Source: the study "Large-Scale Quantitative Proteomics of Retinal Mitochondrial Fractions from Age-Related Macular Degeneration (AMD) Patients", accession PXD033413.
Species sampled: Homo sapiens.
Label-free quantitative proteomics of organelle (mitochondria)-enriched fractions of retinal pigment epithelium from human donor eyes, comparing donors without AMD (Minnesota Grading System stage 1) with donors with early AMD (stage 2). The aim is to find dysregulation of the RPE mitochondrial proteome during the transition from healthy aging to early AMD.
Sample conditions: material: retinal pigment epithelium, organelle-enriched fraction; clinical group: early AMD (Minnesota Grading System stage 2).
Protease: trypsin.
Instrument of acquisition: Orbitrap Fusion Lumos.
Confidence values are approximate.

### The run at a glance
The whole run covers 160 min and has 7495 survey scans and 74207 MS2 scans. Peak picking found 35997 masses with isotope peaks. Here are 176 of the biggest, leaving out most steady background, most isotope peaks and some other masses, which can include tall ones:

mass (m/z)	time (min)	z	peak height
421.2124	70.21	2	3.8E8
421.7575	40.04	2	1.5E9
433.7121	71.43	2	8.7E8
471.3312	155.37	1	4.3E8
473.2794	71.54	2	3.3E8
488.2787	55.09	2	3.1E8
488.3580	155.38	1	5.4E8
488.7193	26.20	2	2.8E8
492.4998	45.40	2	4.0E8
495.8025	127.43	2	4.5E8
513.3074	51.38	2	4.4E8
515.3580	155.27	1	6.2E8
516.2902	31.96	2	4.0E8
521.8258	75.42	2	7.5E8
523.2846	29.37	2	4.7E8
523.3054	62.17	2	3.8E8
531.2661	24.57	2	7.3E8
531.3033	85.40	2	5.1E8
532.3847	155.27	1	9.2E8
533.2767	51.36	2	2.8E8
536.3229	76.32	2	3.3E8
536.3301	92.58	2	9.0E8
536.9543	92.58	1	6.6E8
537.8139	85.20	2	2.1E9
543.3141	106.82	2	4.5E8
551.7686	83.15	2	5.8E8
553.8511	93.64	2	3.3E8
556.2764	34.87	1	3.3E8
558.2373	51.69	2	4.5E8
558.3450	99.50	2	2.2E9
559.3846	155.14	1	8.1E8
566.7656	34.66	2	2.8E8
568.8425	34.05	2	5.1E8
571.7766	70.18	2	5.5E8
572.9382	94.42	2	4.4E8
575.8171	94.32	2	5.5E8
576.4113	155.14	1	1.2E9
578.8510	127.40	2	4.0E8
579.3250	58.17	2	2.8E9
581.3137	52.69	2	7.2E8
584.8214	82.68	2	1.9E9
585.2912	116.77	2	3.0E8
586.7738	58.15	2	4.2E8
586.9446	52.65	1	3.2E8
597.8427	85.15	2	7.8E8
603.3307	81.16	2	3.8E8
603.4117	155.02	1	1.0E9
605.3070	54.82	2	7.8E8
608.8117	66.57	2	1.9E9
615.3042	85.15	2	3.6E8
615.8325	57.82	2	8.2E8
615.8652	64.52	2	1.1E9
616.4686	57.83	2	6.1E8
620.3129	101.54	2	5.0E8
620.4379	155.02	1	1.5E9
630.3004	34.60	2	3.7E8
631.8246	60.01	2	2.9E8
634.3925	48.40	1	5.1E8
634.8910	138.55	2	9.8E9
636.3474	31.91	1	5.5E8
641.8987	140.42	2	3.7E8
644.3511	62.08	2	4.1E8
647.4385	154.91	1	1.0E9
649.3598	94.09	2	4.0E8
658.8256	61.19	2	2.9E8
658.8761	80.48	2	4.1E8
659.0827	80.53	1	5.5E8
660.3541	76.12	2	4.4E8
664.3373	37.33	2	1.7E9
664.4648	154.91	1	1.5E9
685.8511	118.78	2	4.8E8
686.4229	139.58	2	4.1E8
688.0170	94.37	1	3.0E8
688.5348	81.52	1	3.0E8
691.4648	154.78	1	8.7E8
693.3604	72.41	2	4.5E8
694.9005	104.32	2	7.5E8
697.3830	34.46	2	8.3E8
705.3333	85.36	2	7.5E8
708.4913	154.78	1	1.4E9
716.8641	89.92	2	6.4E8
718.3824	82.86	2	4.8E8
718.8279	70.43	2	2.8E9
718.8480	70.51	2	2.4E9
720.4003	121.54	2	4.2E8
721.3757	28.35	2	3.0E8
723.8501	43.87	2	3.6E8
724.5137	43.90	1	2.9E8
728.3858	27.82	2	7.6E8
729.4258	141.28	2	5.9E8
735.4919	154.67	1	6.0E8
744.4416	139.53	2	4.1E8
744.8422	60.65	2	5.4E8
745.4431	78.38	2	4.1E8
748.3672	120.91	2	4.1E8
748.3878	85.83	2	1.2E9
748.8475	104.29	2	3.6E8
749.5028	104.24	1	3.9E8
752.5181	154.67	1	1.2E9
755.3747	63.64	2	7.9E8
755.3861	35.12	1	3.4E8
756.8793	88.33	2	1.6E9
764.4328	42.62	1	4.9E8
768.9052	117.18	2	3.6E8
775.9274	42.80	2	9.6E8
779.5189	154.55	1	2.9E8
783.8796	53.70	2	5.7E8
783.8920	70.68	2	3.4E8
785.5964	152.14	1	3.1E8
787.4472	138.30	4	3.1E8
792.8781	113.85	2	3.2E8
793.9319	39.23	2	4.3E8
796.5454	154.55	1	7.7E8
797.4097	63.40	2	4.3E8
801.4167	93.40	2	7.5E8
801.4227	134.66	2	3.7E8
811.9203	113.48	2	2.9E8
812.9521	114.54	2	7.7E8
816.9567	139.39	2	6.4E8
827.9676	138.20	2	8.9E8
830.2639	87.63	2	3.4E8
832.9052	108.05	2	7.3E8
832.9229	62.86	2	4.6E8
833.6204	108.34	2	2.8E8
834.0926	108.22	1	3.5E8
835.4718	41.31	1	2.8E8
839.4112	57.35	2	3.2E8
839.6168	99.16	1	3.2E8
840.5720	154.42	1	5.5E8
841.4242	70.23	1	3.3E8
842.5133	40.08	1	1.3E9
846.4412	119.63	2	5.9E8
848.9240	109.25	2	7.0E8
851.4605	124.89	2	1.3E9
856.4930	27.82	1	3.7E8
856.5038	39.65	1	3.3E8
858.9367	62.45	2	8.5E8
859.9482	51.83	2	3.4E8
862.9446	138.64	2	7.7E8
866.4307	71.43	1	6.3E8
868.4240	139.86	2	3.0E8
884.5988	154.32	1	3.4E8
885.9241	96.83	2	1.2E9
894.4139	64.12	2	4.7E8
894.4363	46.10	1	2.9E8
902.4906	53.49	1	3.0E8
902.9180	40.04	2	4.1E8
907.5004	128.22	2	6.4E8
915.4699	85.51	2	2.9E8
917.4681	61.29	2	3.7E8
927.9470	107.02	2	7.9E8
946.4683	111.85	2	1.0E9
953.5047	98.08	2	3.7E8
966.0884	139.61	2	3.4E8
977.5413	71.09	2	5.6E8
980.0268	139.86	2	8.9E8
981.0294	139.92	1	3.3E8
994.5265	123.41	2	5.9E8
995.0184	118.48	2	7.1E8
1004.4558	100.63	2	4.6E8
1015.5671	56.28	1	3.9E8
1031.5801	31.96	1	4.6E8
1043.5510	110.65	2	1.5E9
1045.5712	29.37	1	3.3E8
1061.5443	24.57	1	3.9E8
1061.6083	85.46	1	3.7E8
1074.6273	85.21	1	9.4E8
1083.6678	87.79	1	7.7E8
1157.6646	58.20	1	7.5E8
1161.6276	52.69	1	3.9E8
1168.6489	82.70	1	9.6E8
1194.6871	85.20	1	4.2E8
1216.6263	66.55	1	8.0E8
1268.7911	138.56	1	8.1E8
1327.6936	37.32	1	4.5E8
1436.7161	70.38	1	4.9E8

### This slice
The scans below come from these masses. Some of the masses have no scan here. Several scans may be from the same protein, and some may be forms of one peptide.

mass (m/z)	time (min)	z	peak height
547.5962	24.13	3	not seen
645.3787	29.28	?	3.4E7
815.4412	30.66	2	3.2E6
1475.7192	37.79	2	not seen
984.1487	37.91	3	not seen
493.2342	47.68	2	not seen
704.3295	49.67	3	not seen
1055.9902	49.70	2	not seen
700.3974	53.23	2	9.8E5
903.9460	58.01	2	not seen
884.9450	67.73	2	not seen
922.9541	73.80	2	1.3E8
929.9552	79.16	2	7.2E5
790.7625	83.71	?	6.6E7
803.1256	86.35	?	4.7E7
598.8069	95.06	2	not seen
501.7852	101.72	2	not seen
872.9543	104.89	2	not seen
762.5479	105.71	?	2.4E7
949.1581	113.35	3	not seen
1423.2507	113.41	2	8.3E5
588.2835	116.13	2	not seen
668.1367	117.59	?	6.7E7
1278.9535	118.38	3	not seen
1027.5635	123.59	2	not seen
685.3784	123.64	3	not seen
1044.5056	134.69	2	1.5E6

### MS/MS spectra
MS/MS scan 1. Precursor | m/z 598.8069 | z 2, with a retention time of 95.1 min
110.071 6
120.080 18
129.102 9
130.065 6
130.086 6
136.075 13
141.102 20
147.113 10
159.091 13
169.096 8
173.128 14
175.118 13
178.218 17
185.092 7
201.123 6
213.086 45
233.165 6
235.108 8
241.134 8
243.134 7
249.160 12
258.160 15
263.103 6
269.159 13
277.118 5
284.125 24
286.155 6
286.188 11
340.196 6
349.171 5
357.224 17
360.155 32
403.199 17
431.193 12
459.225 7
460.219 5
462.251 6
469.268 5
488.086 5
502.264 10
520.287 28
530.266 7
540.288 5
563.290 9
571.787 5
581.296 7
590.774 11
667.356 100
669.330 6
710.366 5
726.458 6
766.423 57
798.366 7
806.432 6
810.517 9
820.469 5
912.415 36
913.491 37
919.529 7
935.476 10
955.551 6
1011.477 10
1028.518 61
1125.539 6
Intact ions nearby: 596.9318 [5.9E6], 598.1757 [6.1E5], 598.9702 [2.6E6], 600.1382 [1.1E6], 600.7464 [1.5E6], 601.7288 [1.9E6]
Assigned peaks:
120.080  immonium F
136.075  immonium Y
141.102  a(2)
169.096  b(2)
185.092  int. PD-CO
213.086  int. PD
235.108  int. YA
263.103  int. DF
269.159  y(2)-NH3
284.125  b(3)
286.188  y(2)
340.196  y(3)-NH3
357.224  y(3)
360.155  int. PDF
403.199  a(4)
431.193  b(4)
459.225  int. PDFV
502.264  a(5)
520.287  y(4)
530.266  b(5)
563.290  y(9) 2+
667.356  y(5)
766.423  y(6)
913.491  y(7)
1028.518  y(8)
Potential peptides:
1. APDFVFYAPR[+14.0157]: 55%
2. another sequence or form: 45%
Source protein: Ezrin (EZR, P15311) (or a close relative), if the peptide is right

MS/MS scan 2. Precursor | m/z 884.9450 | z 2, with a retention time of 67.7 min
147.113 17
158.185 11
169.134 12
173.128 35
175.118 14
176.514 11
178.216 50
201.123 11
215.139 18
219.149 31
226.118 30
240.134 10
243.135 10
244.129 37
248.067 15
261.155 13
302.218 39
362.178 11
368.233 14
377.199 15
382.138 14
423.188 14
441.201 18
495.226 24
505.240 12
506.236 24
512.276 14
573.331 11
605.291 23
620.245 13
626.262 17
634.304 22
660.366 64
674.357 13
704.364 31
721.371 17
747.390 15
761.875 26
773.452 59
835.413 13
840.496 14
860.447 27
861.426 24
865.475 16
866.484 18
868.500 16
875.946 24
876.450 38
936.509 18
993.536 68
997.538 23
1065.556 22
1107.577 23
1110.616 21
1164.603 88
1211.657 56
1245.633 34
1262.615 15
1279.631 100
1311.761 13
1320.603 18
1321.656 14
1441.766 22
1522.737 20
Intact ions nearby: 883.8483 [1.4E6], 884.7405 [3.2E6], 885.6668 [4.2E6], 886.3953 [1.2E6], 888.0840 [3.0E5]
Assigned peaks:
173.128  int. IS-CO
175.118  y(1)
201.123  int. IS
219.149  a(2)
244.129  int. DK
362.178  b(3)
573.331  y(5)
605.291  b(5)
634.304  b(12) 2+
660.366  y(6)
704.364  y(13) 2+
761.875  y(14) 2+
773.452  y(7)
835.413  y(15) 2+
875.946  parent-H2O 2+
876.450  parent-NH3 2+
936.509  y(8)
993.536  y(9)
1107.577  y(10)
1164.603  y(11)
1262.615  y(12)-NH3
1279.631  y(12)
1320.603  b(13)-H2O
1522.737  y(14)
Potential peptides:
1. VFDKDGNGYISAAE[+14.0157]LR: 65%
2. VFDKDGNGYISAAELR[+14.0157]: 15%
3. another sequence or form: 20%
The peaks do not settle the modification site.
Source protein: Calmodulin-1 (CALM1, P0DP23), if the peptide is right

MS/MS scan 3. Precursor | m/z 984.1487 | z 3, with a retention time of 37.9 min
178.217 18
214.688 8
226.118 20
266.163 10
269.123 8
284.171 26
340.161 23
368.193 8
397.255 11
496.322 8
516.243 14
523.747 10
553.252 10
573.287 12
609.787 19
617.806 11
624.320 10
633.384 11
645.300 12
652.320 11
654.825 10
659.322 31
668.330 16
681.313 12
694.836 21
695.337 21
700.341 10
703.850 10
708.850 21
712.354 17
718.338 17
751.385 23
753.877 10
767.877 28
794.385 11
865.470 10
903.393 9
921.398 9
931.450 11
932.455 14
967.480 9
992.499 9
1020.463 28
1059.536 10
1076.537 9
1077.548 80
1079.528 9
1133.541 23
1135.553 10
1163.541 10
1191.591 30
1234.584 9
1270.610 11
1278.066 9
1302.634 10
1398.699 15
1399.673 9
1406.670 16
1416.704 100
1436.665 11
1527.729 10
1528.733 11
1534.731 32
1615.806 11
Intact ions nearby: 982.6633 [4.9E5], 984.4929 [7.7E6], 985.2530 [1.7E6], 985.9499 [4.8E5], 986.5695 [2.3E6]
Assigned peaks:
226.118  int. QP
266.163  y(2)-H2O
269.123  int. PGN
284.171  y(2)
340.161  int. PQN
368.193  b(4)
397.255  y(3)
496.322  y(4)
553.252  int. PGNFH
573.287  b(11)-H2O 2+
617.806  b(12) 2+
624.320  a(6)
633.384  y(5)
652.320  b(6)
659.322  b(13)-H2O 2+
668.330  b(13) 2+
694.836  b(14)-H2O 2+
695.337  b(14)-NH3 2+
700.341  y(12)-NH3 2+
703.850  b(14) 2+
708.850  y(12) 2+
751.385  b(7)
767.877  b(15) 2+
865.470  y(7)
1059.536  y(9)-H2O
1076.537  b(10)
1077.548  y(9)
1163.541  b(11)
1191.591  y(10)
1234.584  b(12)
1302.634  y(11)-NH3
1398.699  y(12)-H2O
1399.673  y(12)-NH3
1406.670  b(14)
1416.704  y(12)
1527.729  y(13)-NH3
1528.733  y(13)-NH3 isotope
1534.731  b(15)
1615.806  y(14)
Potential peptides:
1. VPGNFHVSTHSATAQPQNPDMTHVIHK: 99%
Source protein: Endoplasmic reticulum-Golgi intermediate compartment protein 1 (ERGIC1, Q969X5)

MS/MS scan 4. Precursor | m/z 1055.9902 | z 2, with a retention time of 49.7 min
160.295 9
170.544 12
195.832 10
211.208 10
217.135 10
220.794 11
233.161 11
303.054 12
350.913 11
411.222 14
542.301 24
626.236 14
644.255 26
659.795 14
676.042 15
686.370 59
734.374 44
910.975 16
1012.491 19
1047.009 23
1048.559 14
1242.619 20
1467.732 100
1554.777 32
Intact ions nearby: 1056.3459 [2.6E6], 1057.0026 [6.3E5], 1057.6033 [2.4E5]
Assigned peaks:
626.236  b(7)-H2O
644.255  b(7)
734.374  y(14) 2+
1012.491  y(20) 2+
1048.559  y(9)
1242.619  y(11)
1467.732  y(14)
1554.777  y(15)
Potential peptides:
1. SPGEDASPGAGHEQEAFLGVR: 90%
Source protein: Beta/gamma crystallin domain-containing protein 1 (CRYBG1, Q9Y4K1)

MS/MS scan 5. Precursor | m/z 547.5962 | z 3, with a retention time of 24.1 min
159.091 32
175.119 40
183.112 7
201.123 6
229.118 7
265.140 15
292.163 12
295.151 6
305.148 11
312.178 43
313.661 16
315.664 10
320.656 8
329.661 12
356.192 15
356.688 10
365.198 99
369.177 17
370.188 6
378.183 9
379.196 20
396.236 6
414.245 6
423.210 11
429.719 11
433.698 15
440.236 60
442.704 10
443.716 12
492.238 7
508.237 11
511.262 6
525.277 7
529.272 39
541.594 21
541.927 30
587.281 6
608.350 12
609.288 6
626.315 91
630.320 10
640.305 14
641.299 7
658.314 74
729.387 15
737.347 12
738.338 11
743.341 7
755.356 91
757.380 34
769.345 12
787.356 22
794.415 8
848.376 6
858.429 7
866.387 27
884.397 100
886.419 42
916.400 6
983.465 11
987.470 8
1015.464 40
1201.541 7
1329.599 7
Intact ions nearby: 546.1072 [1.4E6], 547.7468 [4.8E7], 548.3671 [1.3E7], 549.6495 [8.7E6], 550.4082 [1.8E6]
Assigned peaks:
159.091  immonium W
175.119  y(1)
201.123  int. EV-CO
229.118  int. EV
265.140  b(4) 2+
295.151  y(2)-NH3
305.148  y(4)-NH3 2+
312.178  y(2)
313.661  y(4) 2+
320.656  b(5)-H2O 2+
329.661  b(5) 2+
369.177  y(5)-H2O 2+
370.188  b(6)-H2O 2+
378.183  y(5) 2+
379.196  b(6) 2+
396.236  b(3)-H2O
414.245  b(3)
423.210  y(3)-NH3
433.698  y(6)-H2O 2+
440.236  y(3)
442.704  y(6) 2+
443.716  b(7) 2+
492.238  y(7) 2+
508.237  b(8) 2+
511.262  b(4)-H2O
529.272  b(4)
541.594  parent-H2O 3+
541.927  parent-NH3 3+
609.288  y(4)-NH3
626.315  y(4)
630.320  a(5)
640.305  b(5)-H2O
658.314  b(5)
729.387  a(6)
737.347  y(5)-H2O
738.338  y(5)-NH3
755.356  y(5)
757.380  b(6)
858.429  a(7)
866.387  y(6)-H2O
884.397  y(6)
886.419  b(7)
983.465  y(7)
987.470  a(8)
1015.464  b(8)
1201.541  b(9)
1329.599  b(10)
Potential peptides:
1. RKEDEVEEWQHR: 99%
Source protein: Ezrin (EZR, P15311)

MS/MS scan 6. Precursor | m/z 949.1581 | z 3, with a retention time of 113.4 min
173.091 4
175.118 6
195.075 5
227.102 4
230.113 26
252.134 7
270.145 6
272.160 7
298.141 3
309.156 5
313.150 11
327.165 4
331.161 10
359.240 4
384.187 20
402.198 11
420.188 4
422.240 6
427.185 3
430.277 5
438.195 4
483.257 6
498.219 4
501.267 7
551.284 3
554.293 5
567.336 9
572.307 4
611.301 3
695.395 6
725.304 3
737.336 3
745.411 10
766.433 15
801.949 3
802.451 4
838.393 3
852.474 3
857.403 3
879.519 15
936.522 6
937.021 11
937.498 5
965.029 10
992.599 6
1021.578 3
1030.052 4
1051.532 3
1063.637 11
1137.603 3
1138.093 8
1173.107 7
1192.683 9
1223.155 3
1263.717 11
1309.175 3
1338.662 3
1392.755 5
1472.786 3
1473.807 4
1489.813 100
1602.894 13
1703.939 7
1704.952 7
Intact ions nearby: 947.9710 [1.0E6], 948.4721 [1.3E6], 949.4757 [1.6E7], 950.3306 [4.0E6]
Assigned peaks:
173.091  int. TA
175.118  y(1)
227.102  int. PE
230.113  b(2)
252.134  int. PAT-H2O
270.145  int. PAT
272.160  int. TAV
298.141  int. PEA
313.150  b(3)-H2O
327.165  int. GPAT
331.161  b(3)
359.240  y(3)
384.187  b(4)-H2O
402.198  b(4)
427.185  int. PEAE
430.277  y(4)
483.257  b(5)-H2O
498.219  int. PEAEA
501.267  b(5)
554.293  b(6)-H2O
567.336  y(5)
572.307  b(6)
611.301  int. PEAEAL
695.395  y(6)
745.411  y(14) 2+
766.433  y(7)
801.949  y(15) 2+
802.451  y(15) 2+ isotope
852.474  y(16) 2+
879.519  y(8)
936.522  y(18) 2+
937.021  y(18) 2+ isotope
965.029  y(19) 2+
992.599  y(9)
1063.637  y(10)
1137.603  y(22) 2+
1173.107  y(23) 2+
1192.683  y(11)
1263.717  y(12)
1338.662  b(14)-H2O
1392.755  y(13)
1472.786  y(14)-NH3
1489.813  y(14)
1602.894  y(15)
1703.939  y(16)
1704.952  y(16) isotope
Potential peptides:
1. TQTAVASEEGPATLPEAEALLAQHAALR: 99%
Source protein: Spectrin beta chain, non-erythrocytic 2 (SPTBN2, O15020)

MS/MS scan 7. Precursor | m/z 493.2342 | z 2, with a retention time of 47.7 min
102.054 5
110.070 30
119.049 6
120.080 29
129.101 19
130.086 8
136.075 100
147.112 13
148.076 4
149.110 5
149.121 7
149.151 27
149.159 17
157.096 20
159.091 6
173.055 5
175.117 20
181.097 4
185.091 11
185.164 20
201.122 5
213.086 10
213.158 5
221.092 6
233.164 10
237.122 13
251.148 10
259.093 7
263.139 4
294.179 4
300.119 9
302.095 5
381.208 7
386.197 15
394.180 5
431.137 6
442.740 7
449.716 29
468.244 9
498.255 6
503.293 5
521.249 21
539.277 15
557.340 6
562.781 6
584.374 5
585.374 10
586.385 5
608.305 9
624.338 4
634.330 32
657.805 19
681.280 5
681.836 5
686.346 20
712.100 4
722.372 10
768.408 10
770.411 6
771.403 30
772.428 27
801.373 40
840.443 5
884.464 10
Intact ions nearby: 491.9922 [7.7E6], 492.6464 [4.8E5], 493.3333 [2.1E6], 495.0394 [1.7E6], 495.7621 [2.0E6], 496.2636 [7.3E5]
Assigned peaks:
120.080  immonium F
129.101  y(1)-H2O
130.086  y(1)-NH3
147.112  y(1)
157.096  a(2)
185.091  b(2)
294.179  y(2)
300.119  b(3)
381.208  y(3)
449.716  y(8) 2+
468.244  y(4)
539.277  y(5)
686.346  y(6)
801.373  y(7)
Potential peptides:
1. SPDFASSFK: 99%
Source protein: Calcium and integrin-binding protein 1 (CIB1, Q99828)

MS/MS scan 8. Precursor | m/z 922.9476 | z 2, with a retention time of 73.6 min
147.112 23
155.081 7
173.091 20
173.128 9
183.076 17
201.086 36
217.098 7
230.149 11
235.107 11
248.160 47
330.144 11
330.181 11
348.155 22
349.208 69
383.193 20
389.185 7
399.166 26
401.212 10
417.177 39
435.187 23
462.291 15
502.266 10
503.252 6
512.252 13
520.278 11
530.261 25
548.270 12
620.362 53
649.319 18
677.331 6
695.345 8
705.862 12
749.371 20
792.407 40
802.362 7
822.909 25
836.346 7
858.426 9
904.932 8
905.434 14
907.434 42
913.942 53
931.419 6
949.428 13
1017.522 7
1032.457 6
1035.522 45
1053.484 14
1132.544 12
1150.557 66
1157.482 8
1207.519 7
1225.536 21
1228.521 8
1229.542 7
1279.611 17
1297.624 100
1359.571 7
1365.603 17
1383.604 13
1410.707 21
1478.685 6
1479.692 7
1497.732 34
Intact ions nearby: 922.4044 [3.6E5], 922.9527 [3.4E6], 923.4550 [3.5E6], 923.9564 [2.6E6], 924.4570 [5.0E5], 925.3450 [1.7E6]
Assigned peaks:
147.112  y(1)
173.091  a(2)
183.076  b(2)-H2O
201.086  b(2)
217.098  int. FS-H2O
230.149  y(2)-H2O
235.107  int. FS
248.160  y(2)
330.144  b(3)-H2O
348.155  b(3)
349.208  y(3)
417.177  b(4)-H2O
435.187  b(4)
462.291  y(4)
520.278  a(5)
530.261  b(5)-H2O
548.270  b(5)
620.362  y(6)
649.319  y(12) 2+
677.331  b(6)-H2O
695.345  b(6)
705.862  y(13) 2+
749.371  y(14) 2+
792.407  y(8)
822.909  y(15) 2+
858.426  y(16) 2+
907.434  y(9)
913.942  parent-H2O 2+
1017.522  y(10)-H2O
1035.522  y(10)
1053.484  b(9)
1132.544  y(11)-H2O
1150.557  y(11)
1207.519  b(11)-H2O
1225.536  b(11)
1279.611  y(12)-H2O
1297.624  y(12)
1365.603  b(13)-H2O
1383.604  b(13)
1410.707  y(13)
1478.685  b(14)-H2O
1479.692  b(14)-H2O isotope
1497.732  y(14)
Potential peptides:
1. EAFSLFDKDGDGTITTK: 99%
Source protein: Calmodulin-1 (CALM1, P0DP23)

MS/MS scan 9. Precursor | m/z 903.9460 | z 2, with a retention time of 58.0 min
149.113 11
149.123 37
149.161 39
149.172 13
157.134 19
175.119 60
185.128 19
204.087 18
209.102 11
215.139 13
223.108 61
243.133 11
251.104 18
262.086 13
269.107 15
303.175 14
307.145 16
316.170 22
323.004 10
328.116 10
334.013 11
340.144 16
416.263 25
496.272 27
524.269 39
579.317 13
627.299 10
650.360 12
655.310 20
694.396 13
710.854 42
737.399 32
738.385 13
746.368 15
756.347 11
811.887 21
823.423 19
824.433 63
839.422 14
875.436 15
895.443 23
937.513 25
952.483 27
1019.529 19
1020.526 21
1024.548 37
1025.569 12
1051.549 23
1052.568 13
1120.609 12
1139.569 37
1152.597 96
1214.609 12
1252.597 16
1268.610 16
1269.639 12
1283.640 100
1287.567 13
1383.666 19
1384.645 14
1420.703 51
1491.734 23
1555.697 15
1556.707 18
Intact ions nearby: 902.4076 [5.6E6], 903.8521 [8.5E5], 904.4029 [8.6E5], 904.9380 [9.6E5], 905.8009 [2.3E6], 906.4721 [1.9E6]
Assigned peaks:
157.134  a(2)
175.119  y(1)
185.128  b(2)
215.139  int. EI-CO
243.133  int. EI
269.107  int. HM
316.170  b(3)
340.144  int. MAH
496.272  a(5)
524.269  b(5)
655.310  b(6)
694.396  y(5)
710.854  y(11) 2+
746.368  y(12) 2+
756.347  b(7)
811.887  y(13) 2+
823.423  y(6)
895.443  parent-NH3 2+
952.483  y(7)
1051.549  y(8)
1152.597  y(9)
1283.640  y(10)
1420.703  y(11)
1491.734  y(12)
Potential peptides:
1. AIMAHMTVEEIYKDR: 99%
Source protein: Flotillin-1 (FLOT1, O75955)

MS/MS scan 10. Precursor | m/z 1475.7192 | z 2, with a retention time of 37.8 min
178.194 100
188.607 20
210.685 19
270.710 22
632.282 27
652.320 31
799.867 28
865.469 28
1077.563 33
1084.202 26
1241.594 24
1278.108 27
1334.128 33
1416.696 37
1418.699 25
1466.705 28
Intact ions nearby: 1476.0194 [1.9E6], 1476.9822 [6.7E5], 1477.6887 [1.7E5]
The same neutral mass as scan 3, in a different charge state and at about the same time. The peaks in common include that scan's b(6), y(7), y(9) and y(12).
Assigned peaks:
652.320  b(6)
865.469  y(7)
1077.563  y(9)
1334.128  b(25) 2+
1416.696  y(12)
1466.705  parent-H2O 2+
Potential peptides:
1. VPGNFHVSTHSATAQPQNPDMTHVIHK: 60%
2. another sequence or form: 40%
Source protein: Endoplasmic reticulum-Golgi intermediate compartment protein 1 (ERGIC1, Q969X5), if the peptide is right

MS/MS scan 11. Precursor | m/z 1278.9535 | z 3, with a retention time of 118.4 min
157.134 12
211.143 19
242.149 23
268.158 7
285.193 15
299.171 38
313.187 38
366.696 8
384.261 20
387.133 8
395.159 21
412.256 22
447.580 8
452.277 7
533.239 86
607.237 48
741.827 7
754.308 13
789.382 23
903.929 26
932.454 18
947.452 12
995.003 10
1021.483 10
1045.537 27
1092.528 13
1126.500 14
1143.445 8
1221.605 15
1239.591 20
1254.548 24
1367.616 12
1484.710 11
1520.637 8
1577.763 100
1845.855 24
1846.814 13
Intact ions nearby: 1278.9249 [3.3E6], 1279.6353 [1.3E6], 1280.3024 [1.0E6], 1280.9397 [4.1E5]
Assigned peaks: none made
Potential peptides: unidentified

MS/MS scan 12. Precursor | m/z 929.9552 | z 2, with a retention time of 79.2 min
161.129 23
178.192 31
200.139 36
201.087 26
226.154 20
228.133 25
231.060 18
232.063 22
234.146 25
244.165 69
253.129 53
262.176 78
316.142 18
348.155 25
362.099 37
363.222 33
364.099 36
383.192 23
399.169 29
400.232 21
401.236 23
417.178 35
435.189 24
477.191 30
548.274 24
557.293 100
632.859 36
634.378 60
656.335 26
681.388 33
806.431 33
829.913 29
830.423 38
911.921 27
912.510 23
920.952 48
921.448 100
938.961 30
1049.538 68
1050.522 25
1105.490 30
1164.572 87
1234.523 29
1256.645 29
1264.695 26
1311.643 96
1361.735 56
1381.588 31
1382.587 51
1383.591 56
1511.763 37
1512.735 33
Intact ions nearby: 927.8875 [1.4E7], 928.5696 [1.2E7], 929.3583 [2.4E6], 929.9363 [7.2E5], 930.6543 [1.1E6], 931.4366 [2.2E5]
Assigned peaks: none made
Potential peptides: unidentified

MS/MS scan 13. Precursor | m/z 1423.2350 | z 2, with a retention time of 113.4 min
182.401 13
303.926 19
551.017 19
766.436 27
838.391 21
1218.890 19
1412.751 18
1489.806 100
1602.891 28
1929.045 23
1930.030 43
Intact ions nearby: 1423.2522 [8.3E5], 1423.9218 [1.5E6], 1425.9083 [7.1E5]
The same neutral mass as scan 6, at another charge and at about the same time. The peaks in common include scan 6's y(7), y(14) and y(15).
Assigned peaks:
766.436  y(7)
1489.806  y(14)
1602.891  y(15)
1929.045  y(19)
Potential peptides:
1. TQTAVASEEGPATLPEAEALLAQHAALR: 60%
2. another sequence or form: 40%
Source protein: Spectrin beta chain, non-erythrocytic 2 (SPTBN2, O15020), if the peptide is right

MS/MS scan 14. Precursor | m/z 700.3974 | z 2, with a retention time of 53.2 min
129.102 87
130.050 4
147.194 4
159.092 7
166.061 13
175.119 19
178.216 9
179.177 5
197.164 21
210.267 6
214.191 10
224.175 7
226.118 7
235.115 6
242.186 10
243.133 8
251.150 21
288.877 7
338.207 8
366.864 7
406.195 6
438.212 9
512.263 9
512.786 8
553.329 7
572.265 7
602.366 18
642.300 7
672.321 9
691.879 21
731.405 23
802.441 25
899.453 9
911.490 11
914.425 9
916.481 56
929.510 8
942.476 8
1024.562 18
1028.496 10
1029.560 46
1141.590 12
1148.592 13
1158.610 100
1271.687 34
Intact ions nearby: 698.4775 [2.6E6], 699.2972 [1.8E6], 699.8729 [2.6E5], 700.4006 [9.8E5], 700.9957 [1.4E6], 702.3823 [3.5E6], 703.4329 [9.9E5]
Assigned peaks:
175.119  y(1)
214.191  a(2)
224.175  b(2)-H2O
242.186  b(2)
243.133  int. IE
602.366  y(5)
691.879  parent-NH3 2+
731.405  y(6)
802.441  y(7)
899.453  y(8)-NH3
916.481  y(8)
1029.560  y(9)
1141.590  y(10)-NH3
1158.610  y(10)
1271.687  y(11)
Potential peptides:
1. KIELNAETVNLR: 99%
Source protein: Beta/gamma crystallin domain-containing protein 1 (CRYBG1, Q9Y4K1)

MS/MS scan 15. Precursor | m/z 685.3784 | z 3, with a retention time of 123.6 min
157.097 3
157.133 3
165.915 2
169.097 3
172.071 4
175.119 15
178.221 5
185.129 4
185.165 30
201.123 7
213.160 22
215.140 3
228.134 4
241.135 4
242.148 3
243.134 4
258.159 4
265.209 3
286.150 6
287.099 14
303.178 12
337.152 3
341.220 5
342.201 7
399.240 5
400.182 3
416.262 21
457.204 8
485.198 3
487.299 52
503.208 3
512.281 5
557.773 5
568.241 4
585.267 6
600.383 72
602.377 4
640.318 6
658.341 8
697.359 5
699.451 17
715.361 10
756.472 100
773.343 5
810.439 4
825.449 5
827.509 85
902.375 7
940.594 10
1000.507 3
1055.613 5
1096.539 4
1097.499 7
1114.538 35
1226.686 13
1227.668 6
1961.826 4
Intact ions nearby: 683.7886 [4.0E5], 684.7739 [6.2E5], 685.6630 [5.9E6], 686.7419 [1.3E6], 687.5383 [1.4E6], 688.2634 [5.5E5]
Assigned peaks:
157.097  int. GV
157.133  int. LA-CO
172.071  int. GN
175.119  y(1)
185.129  int. LA
185.165  a(2)
213.160  b(2)
215.140  int. IE-CO
228.134  int. GLG
242.148  int. LQ
243.134  int. IE
286.150  y(2)-NH3
287.099  int. GND
303.178  y(2)
341.220  int. LAGV
342.201  b(3)
400.182  int. LGND
416.262  y(3)
487.299  y(4)
600.383  y(5)
658.341  b(6)
699.451  y(6)
715.361  b(7)
756.472  y(7)
810.439  b(8)-H2O
827.509  y(8)
940.594  y(9)
1055.613  y(10)
1114.538  b(11)
1226.686  y(12)
Potential peptides:
1. VIESTQGLGNDLAGVLALQR: 99%
Source protein: Spectrin beta chain, non-erythrocytic 2 (SPTBN2, O15020)

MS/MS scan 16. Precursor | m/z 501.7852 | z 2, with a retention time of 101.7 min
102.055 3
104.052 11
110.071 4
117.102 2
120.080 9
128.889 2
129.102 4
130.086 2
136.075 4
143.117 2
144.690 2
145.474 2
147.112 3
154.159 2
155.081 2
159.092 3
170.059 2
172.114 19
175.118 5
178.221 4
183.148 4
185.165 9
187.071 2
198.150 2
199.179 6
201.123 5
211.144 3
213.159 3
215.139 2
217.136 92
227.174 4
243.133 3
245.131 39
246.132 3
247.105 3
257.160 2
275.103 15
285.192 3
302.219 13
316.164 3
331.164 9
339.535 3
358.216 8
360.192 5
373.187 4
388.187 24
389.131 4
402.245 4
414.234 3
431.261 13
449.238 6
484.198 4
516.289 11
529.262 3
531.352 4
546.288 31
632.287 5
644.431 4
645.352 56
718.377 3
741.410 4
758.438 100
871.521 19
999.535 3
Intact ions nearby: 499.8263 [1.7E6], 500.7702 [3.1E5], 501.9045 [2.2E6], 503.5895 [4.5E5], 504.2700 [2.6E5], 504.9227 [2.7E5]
Assigned peaks:
104.052  immonium M
129.102  y(1)-H2O
130.086  y(1)-NH3
147.112  y(1)
183.148  int. IP-CO
199.179  int. LL-CO
201.123  int. LS
211.144  int. IP
217.136  a(2)
227.174  int. LL
245.131  b(2)
358.216  b(3)
645.352  y(6)
758.438  y(7)
871.521  y(8)
Potential peptides:
1. MLLSSNIPK: 95%
Source protein: Isoform 5 of 3',5'-cyclic-AMP phosphodiesterase 4D (PDE4D, Q08499-6) (or a close relative)

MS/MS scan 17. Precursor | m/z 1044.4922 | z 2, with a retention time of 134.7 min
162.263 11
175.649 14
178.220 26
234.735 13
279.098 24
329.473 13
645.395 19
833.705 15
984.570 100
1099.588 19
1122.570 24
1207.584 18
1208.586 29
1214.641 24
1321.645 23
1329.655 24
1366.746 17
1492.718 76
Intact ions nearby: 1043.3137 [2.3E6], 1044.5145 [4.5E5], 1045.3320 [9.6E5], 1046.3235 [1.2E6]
Assigned peaks:
279.098  b(2)
645.395  y(5)
984.570  y(8)
1099.588  y(9)
1214.641  y(10)
1329.655  y(11)
1492.718  y(12)
Potential peptides:
1. YDFGIYDDDPEIITLE[+14.0157]R: 25%
2. YDFGIYDDDPEIITLER[+14.0157]: 10%
3. another sequence or form: 65%
The peaks do not settle the modification site.
Source protein: DnaJ homolog subfamily C member 10 (DNAJC10, Q8IXB1), if the peptide is right

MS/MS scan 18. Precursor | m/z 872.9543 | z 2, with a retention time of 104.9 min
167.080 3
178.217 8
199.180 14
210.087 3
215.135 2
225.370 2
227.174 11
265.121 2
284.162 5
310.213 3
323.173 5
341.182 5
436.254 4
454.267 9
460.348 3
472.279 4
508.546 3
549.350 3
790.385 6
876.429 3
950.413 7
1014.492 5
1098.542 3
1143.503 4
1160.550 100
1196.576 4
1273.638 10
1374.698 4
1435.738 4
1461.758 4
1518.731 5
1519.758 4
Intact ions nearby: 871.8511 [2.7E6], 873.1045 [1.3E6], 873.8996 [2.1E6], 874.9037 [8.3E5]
Assigned peaks:
199.180  a(2)
227.174  b(2)
454.267  b(5)-H2O
472.279  b(5)
790.385  y(6)
950.413  y(7)
1160.550  y(9)
1273.638  y(10)
1374.698  y(11)
1518.731  y(13)
Potential peptides:
1. LLGSTIPLC[+57.0215]SAQWE[+14.0157]R: 30%
2. LLGSTIPLC[+57.0215]SAQWER[+14.0157]: 10%
3. another sequence or form: 60%
The peaks do not settle the modification site.
Source protein: Carnitine O-palmitoyltransferase 1, liver isoform (CPT1A, P50416), if the peptide is right

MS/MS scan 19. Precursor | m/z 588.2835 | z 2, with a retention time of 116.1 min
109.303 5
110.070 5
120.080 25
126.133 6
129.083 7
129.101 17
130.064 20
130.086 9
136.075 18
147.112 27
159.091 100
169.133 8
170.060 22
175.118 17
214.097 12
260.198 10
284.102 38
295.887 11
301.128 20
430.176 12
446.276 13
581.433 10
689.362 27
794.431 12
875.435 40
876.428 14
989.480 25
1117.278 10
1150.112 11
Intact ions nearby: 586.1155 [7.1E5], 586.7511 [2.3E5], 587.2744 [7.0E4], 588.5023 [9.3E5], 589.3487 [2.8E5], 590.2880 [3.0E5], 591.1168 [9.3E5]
Assigned peaks:
129.101  y(1)-H2O
130.086  y(1)-NH3
147.112  y(1)
159.091  immonium W
260.198  y(2)
284.102  b(2)-NH3
301.128  b(2)
446.276  y(3)
689.362  y(5)
875.435  y(6)
989.480  y(7)
Potential peptides:
1. WNWNEWLK: 99%
Source protein: Phosphatidylinositol 3-kinase catalytic subunit type 3 (PIK3C3, Q8NEB9)

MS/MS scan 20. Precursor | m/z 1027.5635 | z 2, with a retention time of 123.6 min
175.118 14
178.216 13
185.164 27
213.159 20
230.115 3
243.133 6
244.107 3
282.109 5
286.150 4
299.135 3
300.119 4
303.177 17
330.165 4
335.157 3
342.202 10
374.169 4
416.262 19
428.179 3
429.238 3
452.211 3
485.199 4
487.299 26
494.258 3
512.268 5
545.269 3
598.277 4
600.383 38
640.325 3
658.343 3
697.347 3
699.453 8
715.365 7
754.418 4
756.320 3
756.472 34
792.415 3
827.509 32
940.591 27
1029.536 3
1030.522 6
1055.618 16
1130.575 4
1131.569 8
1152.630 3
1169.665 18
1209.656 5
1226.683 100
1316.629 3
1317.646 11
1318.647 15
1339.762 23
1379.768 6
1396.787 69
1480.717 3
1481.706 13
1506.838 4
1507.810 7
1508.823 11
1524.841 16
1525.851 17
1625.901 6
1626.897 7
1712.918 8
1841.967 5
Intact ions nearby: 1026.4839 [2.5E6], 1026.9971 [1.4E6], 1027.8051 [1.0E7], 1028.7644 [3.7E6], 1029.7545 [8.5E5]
Same neutral mass as scan 15, at another charge and at about the same time. Shared peaks include that scan's y(4), y(5), y(6), y(7), y(8), y(9), y(10) and y(12).
Assigned peaks:
175.118  y(1)
185.164  a(2)
213.159  b(2)
230.115  int. TQ
243.133  int. IE
286.150  y(2)-NH3
303.177  y(2)
330.165  int. IES
342.202  b(3)
374.169  int. STQG
416.262  y(3)
429.238  b(4)
487.299  y(4)
512.268  b(5)-H2O
600.383  y(5)
640.325  b(6)-H2O
658.343  b(6)
697.347  b(7)-H2O
699.453  y(6)
715.365  b(7)
754.418  y(15)-NH3 2+
756.472  y(7)
827.509  y(8)
940.591  y(9)
1055.618  y(10)
1152.630  y(11)-NH3
1169.665  y(11)
1209.656  y(12)-NH3
1226.683  y(12)
1339.762  y(13)
1379.768  y(14)-NH3
1396.787  y(14)
1506.838  y(15)-H2O
1507.810  y(15)-NH3
1508.823  y(15)-NH3 isotope
1524.841  y(15)
1525.851  y(15) isotope
1625.901  y(16)
1626.897  y(16) isotope
1712.918  y(17)
1841.967  y(18)
Potential peptides:
1. VIESTQGLGNDLAGVLALQR: 99%
Source protein: Spectrin beta chain, non-erythrocytic 2 (SPTBN2, O15020)

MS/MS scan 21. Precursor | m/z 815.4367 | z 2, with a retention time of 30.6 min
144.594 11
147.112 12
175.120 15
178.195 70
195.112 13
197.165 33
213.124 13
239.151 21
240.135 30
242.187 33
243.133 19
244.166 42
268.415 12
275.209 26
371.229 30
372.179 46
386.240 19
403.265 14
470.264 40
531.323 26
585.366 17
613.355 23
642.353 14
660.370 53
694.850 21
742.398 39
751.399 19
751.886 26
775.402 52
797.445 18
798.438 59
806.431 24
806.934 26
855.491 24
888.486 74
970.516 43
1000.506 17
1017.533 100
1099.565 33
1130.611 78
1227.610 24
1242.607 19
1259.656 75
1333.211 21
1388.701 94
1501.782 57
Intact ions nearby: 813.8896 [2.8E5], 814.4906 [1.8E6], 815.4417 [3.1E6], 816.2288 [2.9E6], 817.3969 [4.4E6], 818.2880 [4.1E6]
Assigned peaks:
147.112  y(1)
242.187  b(2)
243.133  int. LE
275.209  y(2)
371.229  b(3)
372.179  int. LEE
386.240  y(3)-NH3
403.265  y(3)
531.323  y(4)
585.366  a(5)
613.355  b(5)
642.353  y(5)-H2O
660.370  y(5)
694.850  y(11) 2+
742.398  b(6)
751.399  y(12) 2+
775.402  y(6)
806.431  parent-H2O 2+
806.934  parent-NH3 2+
855.491  b(7)
888.486  y(7)
970.516  b(8)
1000.506  y(8)-NH3
1017.533  y(8)
1099.565  b(9)
1130.611  y(9)
1227.610  b(10)
1242.607  y(10)-NH3
1259.656  y(10)
1388.701  y(11)
1501.782  y(12)
Potential peptides:
1. KLEELELDEQQKK: 99%
Source protein: Dual specificity mitogen-activated protein kinase kinase 2 (MAP2K2, P36507)

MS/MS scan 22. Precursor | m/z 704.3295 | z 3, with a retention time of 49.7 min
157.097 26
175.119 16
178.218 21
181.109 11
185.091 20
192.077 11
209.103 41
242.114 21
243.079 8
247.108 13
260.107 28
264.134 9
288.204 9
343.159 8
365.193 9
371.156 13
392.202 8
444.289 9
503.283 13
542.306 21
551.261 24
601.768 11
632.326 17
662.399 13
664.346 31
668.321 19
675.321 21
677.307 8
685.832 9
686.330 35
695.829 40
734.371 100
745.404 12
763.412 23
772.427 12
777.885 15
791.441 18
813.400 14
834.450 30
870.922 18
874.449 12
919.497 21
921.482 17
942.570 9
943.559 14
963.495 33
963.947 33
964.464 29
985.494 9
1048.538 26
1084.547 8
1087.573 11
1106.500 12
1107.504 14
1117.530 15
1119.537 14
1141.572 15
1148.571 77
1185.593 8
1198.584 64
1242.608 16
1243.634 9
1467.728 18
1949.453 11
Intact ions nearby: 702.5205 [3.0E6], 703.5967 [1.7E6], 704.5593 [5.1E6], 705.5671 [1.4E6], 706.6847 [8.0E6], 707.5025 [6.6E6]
Same neutral mass as scan 4, in a different charge state and at about the same time. Shared peaks include scan 4's y(9), y(11), y(14) and y(14) 2+.
Assigned peaks:
157.097  a(2)
175.119  y(1)
185.091  b(2)
242.114  b(3)
343.159  a(4)
371.156  b(4)
444.289  y(4)
662.399  y(6)
675.321  y(20) 3+
685.832  y(13) 2+
734.371  y(14) 2+
777.885  y(15) 2+
791.441  y(7)
813.400  y(16) 2+
870.922  y(17) 2+
919.497  y(8)
963.947  y(19) 2+
1048.538  y(9)
1185.593  y(10)
1242.608  y(11)
1467.728  y(14)
Potential peptides:
1. SPGEDASPGAGHEQEAFLGVR: 99%
Source protein: Beta/gamma crystallin domain-containing protein 1 (CRYBG1, Q9Y4K1)
Likely co-fragmented peptide: QYDQEIENLEK [z=2] - y(4) 503.283, y(5) 632.326, y(6) 745.404, y(7) 874.449, y(9) 1117.530

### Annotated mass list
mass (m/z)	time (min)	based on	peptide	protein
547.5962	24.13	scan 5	RKEDEVEEWQHR	EZR
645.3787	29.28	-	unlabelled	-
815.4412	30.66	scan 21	KLEELELDEQQKK	MAP2K2
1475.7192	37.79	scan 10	VPGNFHVSTHSATAQPQNPDMTHVIHK (uncertain)	ERGIC1, if the peptide is right
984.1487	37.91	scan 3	VPGNFHVSTHSATAQPQNPDMTHVIHK	ERGIC1
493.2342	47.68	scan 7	SPDFASSFK	CIB1
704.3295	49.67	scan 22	SPGEDASPGAGHEQEAFLGVR	CRYBG1
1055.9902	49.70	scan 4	SPGEDASPGAGHEQEAFLGVR	CRYBG1
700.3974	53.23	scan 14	KIELNAETVNLR	CRYBG1
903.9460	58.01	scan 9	AIMAHMTVEEIYKDR	FLOT1
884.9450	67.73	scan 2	VFDKDGNGYISAAE[+14.0157]LR (uncertain)	CALM1, if the peptide is right
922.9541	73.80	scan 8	EAFSLFDKDGDGTITTK	CALM1
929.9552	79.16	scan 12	unlabelled	-
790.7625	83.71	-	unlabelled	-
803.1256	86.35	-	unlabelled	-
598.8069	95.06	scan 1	APDFVFYAPR[+14.0157] (uncertain)	EZR (or a close relative), if the peptide is right
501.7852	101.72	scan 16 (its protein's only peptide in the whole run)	MLLSSNIPK	PDE4D (or a close relative) (rests on one peptide)
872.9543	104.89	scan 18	LLGSTIPLC[+57.0215]SAQWE[+14.0157]R (only a guess)	CPT1A, if the peptide is right
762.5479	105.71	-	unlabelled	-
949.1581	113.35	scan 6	TQTAVASEEGPATLPEAEALLAQHAALR	SPTBN2
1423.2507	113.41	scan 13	TQTAVASEEGPATLPEAEALLAQHAALR (uncertain)	SPTBN2, if the peptide is right
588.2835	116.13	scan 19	WNWNEWLK	PIK3C3
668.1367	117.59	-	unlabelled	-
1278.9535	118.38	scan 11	unlabelled	-
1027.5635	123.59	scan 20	VIESTQGLGNDLAGVLALQR	SPTBN2
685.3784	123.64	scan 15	VIESTQGLGNDLAGVLALQR	SPTBN2
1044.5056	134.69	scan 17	YDFGIYDDDPEIITLE[+14.0157]R (only a guess)	DNAJC10, if the peptide is right

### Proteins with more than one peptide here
- Scans 4, 14 and 22: 2 peptides of Beta/gamma crystallin domain-containing protein 1 (CRYBG1, Q9Y4K1). These scans cover residues 274-294 and 1924-1935 of its 2131 residues.
- Scans 6, 15 and 20: 2 peptides of Spectrin beta chain, non-erythrocytic 2 (SPTBN2, O15020). These scans cover residues 980-999 and 1084-1111 of its 2390 residues. Scan 13 may belong here too.